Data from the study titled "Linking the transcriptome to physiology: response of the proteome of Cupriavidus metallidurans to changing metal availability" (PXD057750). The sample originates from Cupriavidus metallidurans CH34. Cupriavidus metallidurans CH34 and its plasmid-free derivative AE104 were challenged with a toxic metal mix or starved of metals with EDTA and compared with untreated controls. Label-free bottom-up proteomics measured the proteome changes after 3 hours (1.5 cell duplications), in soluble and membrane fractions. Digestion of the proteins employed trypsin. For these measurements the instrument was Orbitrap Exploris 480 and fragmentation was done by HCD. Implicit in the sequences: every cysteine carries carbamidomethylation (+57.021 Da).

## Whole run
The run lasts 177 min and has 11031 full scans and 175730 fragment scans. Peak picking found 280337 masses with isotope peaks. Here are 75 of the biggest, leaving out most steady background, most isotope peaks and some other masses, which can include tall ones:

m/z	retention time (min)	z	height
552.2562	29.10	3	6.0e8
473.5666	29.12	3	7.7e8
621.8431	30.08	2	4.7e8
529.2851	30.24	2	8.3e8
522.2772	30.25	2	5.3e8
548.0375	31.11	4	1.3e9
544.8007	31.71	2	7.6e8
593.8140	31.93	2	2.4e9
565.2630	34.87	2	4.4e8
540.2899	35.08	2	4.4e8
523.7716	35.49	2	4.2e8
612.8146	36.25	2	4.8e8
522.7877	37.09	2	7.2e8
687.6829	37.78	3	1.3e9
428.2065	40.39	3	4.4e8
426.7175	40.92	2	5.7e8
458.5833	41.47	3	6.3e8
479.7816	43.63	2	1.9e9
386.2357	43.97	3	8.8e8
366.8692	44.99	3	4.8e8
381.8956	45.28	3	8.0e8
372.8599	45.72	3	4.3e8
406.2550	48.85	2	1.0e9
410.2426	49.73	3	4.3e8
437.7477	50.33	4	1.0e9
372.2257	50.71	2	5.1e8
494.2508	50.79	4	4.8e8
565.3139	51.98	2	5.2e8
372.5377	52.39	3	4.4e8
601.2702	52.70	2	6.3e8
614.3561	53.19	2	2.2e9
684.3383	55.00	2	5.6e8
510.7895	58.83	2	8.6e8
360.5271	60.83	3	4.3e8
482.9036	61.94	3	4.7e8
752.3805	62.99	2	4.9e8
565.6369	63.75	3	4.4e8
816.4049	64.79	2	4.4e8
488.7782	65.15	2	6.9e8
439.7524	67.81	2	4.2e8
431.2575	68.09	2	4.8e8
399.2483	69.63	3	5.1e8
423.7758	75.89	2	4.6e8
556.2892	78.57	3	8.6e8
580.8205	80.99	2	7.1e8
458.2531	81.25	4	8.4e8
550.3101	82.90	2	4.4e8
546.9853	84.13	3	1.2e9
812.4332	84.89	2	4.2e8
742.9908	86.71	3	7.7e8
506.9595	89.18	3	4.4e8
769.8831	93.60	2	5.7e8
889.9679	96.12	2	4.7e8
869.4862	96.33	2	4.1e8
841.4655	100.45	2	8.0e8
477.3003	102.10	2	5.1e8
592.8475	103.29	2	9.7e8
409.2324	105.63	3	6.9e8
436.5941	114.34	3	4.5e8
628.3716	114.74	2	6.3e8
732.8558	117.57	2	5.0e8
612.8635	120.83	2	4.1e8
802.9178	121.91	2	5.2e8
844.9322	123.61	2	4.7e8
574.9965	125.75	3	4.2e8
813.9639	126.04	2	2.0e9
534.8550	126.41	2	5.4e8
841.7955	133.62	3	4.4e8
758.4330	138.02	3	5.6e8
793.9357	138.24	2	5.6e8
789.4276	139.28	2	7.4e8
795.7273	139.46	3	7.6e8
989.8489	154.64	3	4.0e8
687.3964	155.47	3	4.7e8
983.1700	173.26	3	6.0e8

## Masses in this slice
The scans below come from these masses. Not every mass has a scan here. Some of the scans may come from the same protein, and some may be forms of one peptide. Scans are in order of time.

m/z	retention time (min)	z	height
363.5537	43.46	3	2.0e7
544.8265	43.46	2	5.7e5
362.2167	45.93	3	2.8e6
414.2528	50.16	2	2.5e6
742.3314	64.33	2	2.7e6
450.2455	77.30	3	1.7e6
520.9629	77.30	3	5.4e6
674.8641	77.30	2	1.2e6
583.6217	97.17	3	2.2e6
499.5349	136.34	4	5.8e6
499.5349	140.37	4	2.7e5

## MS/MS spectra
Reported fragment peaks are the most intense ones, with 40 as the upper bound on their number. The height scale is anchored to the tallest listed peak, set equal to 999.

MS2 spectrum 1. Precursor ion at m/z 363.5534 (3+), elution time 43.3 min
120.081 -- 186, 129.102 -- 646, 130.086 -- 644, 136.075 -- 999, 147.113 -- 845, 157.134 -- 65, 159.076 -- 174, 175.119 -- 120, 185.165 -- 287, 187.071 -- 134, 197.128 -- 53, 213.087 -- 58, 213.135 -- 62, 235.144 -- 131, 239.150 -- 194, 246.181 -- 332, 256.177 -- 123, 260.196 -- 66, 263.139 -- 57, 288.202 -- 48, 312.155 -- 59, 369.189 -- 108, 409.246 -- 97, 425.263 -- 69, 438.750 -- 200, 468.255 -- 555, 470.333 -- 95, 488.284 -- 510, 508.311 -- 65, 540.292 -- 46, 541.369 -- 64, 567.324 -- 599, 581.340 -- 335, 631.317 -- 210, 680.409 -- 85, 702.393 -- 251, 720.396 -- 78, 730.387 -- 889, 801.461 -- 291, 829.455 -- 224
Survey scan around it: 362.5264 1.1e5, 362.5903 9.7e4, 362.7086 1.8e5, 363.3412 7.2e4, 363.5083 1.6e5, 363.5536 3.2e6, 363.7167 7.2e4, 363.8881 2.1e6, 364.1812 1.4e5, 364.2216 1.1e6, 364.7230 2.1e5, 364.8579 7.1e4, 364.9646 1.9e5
Matches:
1. LVRPDVYVK | confident
Fragment matches:
129.102 → y1-18
130.086 → y1-17
136.075 → immonium Y
147.113 → y1
185.165 → a2
213.087 → PD internal
235.144 → VY-28 internal
246.181 → y2
256.177 → VR internal
263.139 → VY internal
312.155 → PDV internal
369.189 → RPD internal
409.246 → y3
438.750 → y7^2+
468.255 → VRPD internal
488.284 → y8^2+
508.311 → y4
581.340 → b5
680.409 → b6
720.396 → y6

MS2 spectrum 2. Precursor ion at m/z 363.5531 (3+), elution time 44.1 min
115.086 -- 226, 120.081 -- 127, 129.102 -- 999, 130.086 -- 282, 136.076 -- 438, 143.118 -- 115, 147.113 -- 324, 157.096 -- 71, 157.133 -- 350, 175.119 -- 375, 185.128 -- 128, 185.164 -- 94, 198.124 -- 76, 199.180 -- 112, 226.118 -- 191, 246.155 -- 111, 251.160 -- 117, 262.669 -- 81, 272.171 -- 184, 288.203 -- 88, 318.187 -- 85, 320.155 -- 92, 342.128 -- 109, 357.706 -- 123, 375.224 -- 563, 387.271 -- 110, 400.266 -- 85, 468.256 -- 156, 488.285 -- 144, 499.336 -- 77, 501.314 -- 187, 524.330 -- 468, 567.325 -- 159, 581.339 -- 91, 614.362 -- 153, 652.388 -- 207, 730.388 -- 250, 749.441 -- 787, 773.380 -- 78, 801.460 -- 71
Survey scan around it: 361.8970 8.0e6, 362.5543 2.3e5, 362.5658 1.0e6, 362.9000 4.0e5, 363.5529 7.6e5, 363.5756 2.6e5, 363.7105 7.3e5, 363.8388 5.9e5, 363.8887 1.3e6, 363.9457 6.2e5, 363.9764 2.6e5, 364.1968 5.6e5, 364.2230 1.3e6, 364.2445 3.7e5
Same precursor as scan 1. Recurring here: scan 1's b5, y1 and y8^2+.
Matches:
1. LVRPDVYVK | probable
Fragment matches:
129.102 → y1-18
130.086 → y1-17
136.076 → immonium Y
147.113 → y1
185.164 → a2
488.285 → y8^2+
581.339 → b5

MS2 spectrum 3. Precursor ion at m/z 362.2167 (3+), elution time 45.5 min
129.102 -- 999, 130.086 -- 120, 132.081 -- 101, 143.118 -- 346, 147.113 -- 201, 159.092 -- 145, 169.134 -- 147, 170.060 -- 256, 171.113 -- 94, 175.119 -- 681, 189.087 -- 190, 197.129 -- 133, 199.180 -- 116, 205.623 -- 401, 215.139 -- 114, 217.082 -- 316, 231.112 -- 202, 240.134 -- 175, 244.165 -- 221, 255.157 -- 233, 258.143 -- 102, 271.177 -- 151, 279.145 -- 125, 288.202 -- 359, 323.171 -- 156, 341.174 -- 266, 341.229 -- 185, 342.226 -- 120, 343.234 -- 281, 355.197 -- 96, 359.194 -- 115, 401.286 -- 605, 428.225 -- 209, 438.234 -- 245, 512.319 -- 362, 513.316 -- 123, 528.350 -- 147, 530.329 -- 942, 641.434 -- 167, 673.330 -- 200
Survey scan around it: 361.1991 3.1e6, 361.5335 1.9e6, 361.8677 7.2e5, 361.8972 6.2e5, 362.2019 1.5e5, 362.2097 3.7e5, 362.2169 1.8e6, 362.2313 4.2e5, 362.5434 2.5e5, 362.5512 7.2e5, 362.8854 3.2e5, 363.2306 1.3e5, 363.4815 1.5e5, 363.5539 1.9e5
Matches:
1. EKTPVELIR | confident
Fragment matches:
175.119 → y1
240.134 → b2-18
258.143 → b2
271.177 → y2-17
288.202 → y2
359.194 → b3
401.286 → y3
438.234 → b4-18
512.319 → y4-18
530.329 → y4

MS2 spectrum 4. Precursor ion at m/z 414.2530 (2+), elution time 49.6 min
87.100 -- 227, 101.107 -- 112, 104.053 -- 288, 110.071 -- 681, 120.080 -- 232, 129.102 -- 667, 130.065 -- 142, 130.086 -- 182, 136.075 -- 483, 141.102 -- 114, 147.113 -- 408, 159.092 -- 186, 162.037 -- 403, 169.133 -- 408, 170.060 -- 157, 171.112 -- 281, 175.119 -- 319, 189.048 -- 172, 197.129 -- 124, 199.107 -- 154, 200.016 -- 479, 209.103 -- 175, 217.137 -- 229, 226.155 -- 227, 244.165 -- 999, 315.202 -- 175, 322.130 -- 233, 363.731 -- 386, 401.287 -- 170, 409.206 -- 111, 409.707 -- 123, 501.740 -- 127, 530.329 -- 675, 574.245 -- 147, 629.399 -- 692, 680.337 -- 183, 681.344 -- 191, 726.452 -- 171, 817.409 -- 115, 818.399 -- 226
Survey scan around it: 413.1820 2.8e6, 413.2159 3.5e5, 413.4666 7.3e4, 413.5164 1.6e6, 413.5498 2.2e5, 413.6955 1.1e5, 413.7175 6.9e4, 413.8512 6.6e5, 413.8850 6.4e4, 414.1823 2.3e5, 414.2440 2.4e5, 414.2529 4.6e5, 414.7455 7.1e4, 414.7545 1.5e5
Relative to scan 3, the neutral mass is about 257.14 Da lighter. Recurring here: that scan's y1, y3 and y4.
Matches:
1. TPVELIR | confident
Fragment matches:
171.112 → a2
175.119 → y1
199.107 → b2
315.202 → y5^2+
363.731 → y6^2+
401.287 → y3
409.206 → b4-18
530.329 → y4
629.399 → y5
726.452 → y6

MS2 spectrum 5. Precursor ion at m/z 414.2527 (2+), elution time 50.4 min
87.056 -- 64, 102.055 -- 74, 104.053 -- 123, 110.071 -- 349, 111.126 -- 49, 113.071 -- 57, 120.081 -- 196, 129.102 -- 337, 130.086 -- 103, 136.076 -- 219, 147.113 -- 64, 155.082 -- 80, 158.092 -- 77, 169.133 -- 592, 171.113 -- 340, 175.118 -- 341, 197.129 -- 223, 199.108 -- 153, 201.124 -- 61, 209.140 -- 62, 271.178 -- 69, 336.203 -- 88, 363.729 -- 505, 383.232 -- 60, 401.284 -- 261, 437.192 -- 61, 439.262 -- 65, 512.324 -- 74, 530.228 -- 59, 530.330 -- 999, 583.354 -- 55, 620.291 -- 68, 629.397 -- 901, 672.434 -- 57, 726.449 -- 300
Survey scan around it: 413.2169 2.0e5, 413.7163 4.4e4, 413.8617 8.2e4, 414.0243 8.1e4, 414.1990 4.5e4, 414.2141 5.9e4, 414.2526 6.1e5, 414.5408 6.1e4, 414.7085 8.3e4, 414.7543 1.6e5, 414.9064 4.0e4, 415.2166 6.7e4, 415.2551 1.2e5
Same precursor as scan 4. The peaks in common include scan 4's b2, y1, y3, y4, y5, y6 and y6^2+.
Matches:
1. TPVELIR | confident
Fragment matches:
102.055 → immonium E
158.092 → y1-17
169.133 → PV-28 internal
171.113 → a2
175.118 → y1
197.129 → PV internal
199.108 → b2
271.178 → y2-17
363.729 → y6^2+
401.284 → y3
512.324 → y4-18
530.330 → y4
629.397 → y5
726.449 → y6

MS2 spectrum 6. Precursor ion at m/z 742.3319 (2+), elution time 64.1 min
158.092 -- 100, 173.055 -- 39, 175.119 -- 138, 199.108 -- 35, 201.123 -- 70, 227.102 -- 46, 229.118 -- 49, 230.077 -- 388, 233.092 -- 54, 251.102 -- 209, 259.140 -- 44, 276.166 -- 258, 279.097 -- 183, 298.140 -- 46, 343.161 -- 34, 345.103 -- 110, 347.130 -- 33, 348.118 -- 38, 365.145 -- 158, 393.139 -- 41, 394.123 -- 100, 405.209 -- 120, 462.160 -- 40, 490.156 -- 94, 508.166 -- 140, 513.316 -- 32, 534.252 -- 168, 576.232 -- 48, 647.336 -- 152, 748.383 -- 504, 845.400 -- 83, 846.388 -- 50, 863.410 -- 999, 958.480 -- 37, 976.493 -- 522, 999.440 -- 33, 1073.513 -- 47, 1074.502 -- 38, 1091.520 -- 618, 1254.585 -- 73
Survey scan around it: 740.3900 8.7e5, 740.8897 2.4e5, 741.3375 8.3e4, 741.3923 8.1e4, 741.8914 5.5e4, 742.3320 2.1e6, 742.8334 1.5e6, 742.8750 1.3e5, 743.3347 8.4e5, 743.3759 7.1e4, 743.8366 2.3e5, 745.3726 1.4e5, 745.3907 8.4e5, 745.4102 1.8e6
Matches:
1. GGDYDIDTLEETR | confident
Fragment matches:
158.092 → y1-17
173.055 → GD internal
175.119 → y1
201.123 → DI-28 internal
229.118 → DI internal
230.077 → b3
251.102 → DY-28 internal
259.140 → y2-17
276.166 → y2
279.097 → DY internal
365.145 → a4
393.139 → b4
394.123 → DYD internal
405.209 → y3
490.156 → b5-18
508.166 → b5
534.252 → y4
647.336 → y5
748.383 → y6
845.400 → y7-18
846.388 → y7-17
863.410 → y7
958.480 → y8-18
976.493 → y8
1073.513 → y9-18
1074.502 → y9-17
1091.520 → y9
1254.585 → y10

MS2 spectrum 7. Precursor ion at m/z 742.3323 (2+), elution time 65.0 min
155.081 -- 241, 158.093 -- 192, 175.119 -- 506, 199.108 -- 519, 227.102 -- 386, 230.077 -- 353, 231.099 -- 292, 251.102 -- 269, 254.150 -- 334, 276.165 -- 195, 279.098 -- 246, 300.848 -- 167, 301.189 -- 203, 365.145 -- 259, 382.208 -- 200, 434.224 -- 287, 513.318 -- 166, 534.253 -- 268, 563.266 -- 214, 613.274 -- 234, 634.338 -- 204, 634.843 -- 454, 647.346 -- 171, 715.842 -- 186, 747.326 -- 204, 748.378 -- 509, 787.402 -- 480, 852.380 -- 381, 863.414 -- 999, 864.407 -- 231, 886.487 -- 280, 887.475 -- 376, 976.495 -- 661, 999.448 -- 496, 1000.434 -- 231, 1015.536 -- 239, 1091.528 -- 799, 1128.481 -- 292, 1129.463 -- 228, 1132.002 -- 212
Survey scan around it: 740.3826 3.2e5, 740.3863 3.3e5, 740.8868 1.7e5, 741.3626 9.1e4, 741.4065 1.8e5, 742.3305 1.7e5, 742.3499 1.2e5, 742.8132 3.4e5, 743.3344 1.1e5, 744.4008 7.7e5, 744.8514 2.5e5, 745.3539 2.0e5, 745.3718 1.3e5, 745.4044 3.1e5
The same precursor as scan 6. The peaks in common include that scan's y1, y2, y4, y5, y6, y7, y8 and y9.
Matches:
1. GGDYDIDTLEETR | confident
Fragment matches:
158.093 → y1-17
175.119 → y1
230.077 → b3
276.165 → y2
534.253 → y4
647.346 → y5
748.378 → y6
863.414 → y7
976.495 → y8
1091.528 → y9

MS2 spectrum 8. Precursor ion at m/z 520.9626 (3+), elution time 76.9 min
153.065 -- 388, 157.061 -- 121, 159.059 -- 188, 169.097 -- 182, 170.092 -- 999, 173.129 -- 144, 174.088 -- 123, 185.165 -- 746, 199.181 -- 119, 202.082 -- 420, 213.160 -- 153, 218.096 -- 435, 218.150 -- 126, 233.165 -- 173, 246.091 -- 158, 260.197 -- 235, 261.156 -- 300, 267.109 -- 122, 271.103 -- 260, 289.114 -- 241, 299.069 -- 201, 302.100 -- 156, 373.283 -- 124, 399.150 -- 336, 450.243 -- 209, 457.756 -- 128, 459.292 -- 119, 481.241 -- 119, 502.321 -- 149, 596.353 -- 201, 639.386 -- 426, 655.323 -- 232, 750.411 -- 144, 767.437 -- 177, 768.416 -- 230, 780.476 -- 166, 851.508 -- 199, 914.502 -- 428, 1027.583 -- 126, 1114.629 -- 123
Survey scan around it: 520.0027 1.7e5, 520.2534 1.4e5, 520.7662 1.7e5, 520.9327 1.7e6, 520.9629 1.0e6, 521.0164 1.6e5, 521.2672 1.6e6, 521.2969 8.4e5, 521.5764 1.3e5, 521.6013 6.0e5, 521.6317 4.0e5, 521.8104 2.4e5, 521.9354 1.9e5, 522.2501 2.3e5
Matches:
1. LVPADDVAALHAAVAK | probable
Fragment matches:
185.165 → a2
213.160 → b2
218.150 → y2
450.243 → y14^3+
459.292 → y5
596.353 → y6
780.476 → y8
851.508 → y9
Further peaks fit a co-eluting peptide: NMSNSLFQHELIK/3 at m/z 520.93, with b2 246.091, y2 260.197, y3 373.283, y4 502.321, y5 639.386, y6 767.437, y9 1114.629

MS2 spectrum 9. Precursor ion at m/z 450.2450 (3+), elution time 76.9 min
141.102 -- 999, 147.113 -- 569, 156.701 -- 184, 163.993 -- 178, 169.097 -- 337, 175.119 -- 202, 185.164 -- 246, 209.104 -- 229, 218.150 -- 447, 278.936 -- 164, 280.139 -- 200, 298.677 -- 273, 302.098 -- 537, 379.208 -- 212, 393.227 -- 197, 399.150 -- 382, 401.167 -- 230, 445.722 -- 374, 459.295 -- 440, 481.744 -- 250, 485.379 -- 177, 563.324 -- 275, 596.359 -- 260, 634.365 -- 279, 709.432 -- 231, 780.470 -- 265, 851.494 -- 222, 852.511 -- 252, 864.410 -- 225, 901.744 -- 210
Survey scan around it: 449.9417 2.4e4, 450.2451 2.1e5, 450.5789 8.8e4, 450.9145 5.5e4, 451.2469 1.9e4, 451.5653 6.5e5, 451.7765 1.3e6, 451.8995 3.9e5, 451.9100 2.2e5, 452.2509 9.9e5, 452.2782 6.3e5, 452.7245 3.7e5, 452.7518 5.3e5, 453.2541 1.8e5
Relative to scan 8, this peptide measures about 212.15 Da lighter. The two peak together, so the shorter may have broken off the longer in the ion source. Recurring here: scan 8's y2, y5, y6, y8 and y9.
Matches:
1. PADDVAALHAAVAK | confident
Fragment matches:
141.102 → a2
147.113 → y1
169.097 → b2
209.104 → HA internal
218.150 → y2
280.139 → HAA internal
298.677 → y6^2+
302.098 → ADD internal
379.208 → HAAV internal
393.227 → AALH internal
399.150 → b4
401.167 → ADDV internal
445.722 → b9^2+
459.295 → y5
596.359 → y6
709.432 → y7
780.470 → y8
851.494 → y9

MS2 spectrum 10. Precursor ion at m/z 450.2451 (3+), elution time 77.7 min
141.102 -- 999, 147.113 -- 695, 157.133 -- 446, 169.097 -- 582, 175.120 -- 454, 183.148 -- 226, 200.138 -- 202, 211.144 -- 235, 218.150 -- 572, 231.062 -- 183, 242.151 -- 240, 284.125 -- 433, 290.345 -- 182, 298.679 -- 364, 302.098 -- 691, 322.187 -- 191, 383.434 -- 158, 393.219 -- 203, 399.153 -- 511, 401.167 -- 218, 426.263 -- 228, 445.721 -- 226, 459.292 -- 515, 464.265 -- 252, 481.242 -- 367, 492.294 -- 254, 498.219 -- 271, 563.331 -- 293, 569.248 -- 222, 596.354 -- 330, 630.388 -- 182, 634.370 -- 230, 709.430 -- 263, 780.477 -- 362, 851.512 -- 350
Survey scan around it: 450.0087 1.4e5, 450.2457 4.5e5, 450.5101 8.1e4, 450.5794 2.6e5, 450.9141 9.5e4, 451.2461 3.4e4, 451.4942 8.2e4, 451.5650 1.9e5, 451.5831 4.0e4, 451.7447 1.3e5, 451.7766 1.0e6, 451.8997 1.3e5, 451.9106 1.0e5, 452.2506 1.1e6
Same precursor as scan 9. The peaks in common include that scan's y1, y2, y5, y6, y6^2+, y7, y8 and y9.
Matches:
1. PADDVAALHAAVAK | confident
Fragment matches:
141.102 → a2
147.113 → y1
169.097 → b2
200.138 → y2-18
218.150 → y2
231.062 → DD internal
242.151 → VAA internal
284.125 → b3
298.679 → y6^2+
302.098 → ADD internal
322.187 → ALH internal
399.153 → b4
401.167 → ADDV internal
426.263 → y9^2+
445.721 → b9^2+
459.292 → y5
481.242 → b10^2+
498.219 → b5
569.248 → b6
596.354 → y6
709.430 → y7
780.477 → y8
851.512 → y9

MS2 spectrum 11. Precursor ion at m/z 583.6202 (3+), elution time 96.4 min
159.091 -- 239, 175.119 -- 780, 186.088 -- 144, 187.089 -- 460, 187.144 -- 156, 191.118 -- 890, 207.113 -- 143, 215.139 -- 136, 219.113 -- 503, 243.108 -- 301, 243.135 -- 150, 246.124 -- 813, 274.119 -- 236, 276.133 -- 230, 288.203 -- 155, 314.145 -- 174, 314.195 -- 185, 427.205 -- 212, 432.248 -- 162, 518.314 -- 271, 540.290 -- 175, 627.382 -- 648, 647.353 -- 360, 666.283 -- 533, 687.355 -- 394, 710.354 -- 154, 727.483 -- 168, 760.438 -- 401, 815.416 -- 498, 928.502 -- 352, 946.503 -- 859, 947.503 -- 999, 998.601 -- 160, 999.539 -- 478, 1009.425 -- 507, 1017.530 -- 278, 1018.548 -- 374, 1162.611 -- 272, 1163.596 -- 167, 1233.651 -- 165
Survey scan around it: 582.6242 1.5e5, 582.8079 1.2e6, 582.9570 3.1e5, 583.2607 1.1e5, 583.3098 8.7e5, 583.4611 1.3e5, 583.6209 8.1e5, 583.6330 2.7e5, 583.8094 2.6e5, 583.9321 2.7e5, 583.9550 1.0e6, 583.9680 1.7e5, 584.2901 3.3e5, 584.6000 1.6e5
Matches:
1. SWGGQAYAIQFLHDR | confident
Fragment matches:
159.091 → immonium W
175.119 → y1
243.108 → GGQ internal
246.124 → a2
274.119 → b2
314.145 → GGQA internal
427.205 → y3
540.290 → y4
687.355 → y5
815.416 → y6
928.502 → y7
999.539 → y8
1162.611 → y9
Further peaks fit a co-eluting peptide: FAGELEIVMR/2 at m/z 582.81, with b2 219.113, b3 276.133, y4 518.314, y5 647.353, y6 760.438, y8 946.503

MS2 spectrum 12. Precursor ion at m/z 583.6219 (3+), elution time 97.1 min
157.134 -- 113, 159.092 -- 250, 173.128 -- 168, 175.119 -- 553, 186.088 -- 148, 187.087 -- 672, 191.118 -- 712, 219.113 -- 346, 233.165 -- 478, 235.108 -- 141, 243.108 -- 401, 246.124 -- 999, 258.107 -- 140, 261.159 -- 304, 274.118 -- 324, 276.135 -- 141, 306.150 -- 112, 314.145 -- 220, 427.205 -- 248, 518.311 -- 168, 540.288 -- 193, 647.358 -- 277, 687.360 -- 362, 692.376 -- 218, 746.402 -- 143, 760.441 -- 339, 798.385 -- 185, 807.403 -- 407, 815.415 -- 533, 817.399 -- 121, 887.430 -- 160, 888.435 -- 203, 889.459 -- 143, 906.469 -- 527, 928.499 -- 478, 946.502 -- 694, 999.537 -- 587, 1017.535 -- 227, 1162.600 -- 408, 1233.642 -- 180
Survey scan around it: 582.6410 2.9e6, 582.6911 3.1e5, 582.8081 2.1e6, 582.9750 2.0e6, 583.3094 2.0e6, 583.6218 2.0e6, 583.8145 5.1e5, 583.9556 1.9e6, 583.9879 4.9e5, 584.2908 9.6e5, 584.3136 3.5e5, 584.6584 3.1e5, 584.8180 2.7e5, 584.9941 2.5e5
Same precursor as scan 11. Recurring here: that scan's y1, y3, y4, y5, y6, y7, y8 and y9.
Matches:
1. SWGGQAYAIQFLHDR | confident
Fragment matches:
159.092 → immonium W
175.119 → y1
186.088 → GQ internal
233.165 → FL-28 internal
235.108 → AY internal
243.108 → GGQ internal
246.124 → a2
261.159 → FL internal
274.118 → b2
276.135 → QF internal
314.145 → GGQA internal
427.205 → y3
540.288 → y4
687.360 → y5
798.385 → y6-17
815.415 → y6
928.499 → y7
999.537 → y8
1162.600 → y9
1233.642 → y10

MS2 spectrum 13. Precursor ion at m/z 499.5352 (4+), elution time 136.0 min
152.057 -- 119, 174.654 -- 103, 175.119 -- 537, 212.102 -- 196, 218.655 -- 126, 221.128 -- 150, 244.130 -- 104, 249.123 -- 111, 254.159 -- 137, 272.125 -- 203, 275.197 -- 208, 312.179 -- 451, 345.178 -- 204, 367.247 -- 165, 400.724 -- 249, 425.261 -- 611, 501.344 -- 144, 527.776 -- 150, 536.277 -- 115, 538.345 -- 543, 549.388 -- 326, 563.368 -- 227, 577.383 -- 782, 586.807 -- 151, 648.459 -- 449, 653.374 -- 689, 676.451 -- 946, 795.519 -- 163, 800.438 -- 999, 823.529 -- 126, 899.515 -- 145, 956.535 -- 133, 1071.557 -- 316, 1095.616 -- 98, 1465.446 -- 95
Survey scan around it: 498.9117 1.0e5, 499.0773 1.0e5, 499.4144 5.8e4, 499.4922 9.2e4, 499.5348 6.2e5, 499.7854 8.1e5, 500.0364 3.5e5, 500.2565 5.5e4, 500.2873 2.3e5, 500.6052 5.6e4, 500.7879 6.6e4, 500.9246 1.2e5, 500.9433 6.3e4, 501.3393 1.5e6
Matches:
1. LPRPLVFTN[+0.9840]GVFDILHR | probable
Fragment matches:
175.119 → y1
221.128 → FT-28 internal
249.123 → FT internal
272.125 → N[+0.9840]GV internal
312.179 → y2
367.247 → b3
400.724 → y6^2+
425.261 → y3
527.776 → y9-17^2+
536.277 → y9^2+
538.345 → y4
549.388 → a5
563.368 → PRPLV internal
577.383 → b5
586.807 → y10^2+
648.459 → a6
653.374 → y5
676.451 → b6
795.519 → a7
800.438 → y6
823.529 → b7
899.515 → y7
956.535 → y8
1071.557 → y9

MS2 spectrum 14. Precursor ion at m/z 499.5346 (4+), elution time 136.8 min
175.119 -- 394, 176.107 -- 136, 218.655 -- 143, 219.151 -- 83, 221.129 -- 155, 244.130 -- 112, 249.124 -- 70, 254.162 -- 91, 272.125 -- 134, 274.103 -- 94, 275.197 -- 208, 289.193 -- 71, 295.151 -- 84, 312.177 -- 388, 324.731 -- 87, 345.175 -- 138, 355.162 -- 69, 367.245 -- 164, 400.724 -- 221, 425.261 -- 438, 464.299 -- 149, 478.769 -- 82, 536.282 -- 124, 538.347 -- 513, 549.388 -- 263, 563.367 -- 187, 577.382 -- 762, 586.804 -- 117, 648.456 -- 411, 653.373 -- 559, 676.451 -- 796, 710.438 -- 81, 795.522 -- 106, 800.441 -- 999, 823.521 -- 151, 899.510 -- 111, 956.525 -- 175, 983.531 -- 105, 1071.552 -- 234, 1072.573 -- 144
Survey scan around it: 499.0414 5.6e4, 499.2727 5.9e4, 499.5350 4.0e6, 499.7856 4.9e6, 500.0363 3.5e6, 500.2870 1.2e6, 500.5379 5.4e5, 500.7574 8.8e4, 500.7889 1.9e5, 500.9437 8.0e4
The same precursor as scan 13. Shared peaks include scan 13's y5, y6, y6^2+, y7, y8, y9, y9^2+ and y10^2+.
Matches:
1. LPRPLVFTN[+0.9840]GVFDILHR | confident
Fragment matches:
175.119 → y1
221.129 → FT-28 internal
249.124 → FT internal
254.162 → PR internal
272.125 → N[+0.9840]GV internal
274.103 → TN[+0.9840]G internal
289.193 → b5^2+
295.151 → y2-17
312.177 → y2
367.245 → b3
400.724 → y6^2+
425.261 → y3
464.299 → b4
478.769 → y8^2+
536.282 → y9^2+
538.347 → y4
549.388 → a5
563.367 → PRPLV internal
577.382 → b5
586.804 → y10^2+
648.456 → a6
653.373 → y5
676.451 → b6
710.438 → PRPLVF internal
795.522 → a7
800.441 → y6
823.521 → b7
899.510 → y7
956.525 → y8
1071.552 → y9

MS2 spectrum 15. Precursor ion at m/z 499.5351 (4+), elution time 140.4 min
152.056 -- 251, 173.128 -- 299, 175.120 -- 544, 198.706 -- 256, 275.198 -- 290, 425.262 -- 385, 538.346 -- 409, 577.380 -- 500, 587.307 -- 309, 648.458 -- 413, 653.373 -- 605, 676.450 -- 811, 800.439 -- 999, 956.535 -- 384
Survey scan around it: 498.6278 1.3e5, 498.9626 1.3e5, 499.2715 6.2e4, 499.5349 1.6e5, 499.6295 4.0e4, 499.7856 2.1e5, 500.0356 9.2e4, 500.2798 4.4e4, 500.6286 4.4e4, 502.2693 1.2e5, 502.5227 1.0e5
Same precursor as scan 13, but 4 min later. The peaks in common include that scan's b5, b6, y1, y3, y4, y5, y6 and y8.
Matches:
1. LPRPLVFTN[+0.9840]GVFDILHR | probable
Fragment matches:
175.120 → y1
425.262 → y3
538.346 → y4
577.380 → b5
648.458 → a6
653.373 → y5
676.450 → b6
800.439 → y6
956.535 → y8

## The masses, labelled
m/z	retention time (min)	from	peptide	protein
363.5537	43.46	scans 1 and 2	LVRPDVYVK	hldC
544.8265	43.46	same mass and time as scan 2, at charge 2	LVRPDVYVK	hldC
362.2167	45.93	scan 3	EKTPVELIR	hldC
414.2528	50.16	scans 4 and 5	TPVELIR	hldC
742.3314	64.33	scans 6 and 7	GGDYDIDTLEETR	hldC
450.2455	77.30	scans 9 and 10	PADDVAALHAAVAK	hldC
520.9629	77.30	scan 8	LVPADDVAALHAAVAK	hldC
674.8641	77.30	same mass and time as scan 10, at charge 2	PADDVAALHAAVAK	hldC
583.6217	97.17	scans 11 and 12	SWGGQAYAIQFLHDR	hldC
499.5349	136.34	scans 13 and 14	LPRPLVFTN[+0.9840]GVFDILHR	hldC
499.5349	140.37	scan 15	LPRPLVFTN[+0.9840]GVFDILHR	hldC

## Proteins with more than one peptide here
- Scans 1, 2, 3, 4, 5, 6, 7, 8, 9, 10, 11, 12, 13, 14 and 15: 8 peptides of D-glycero-beta-D-manno-heptose 1-phosphate adenylyltransferase (hldC, Q1LSB4). These scans cover residues 10-42, 103-133 and 137-151 of its 163 residues.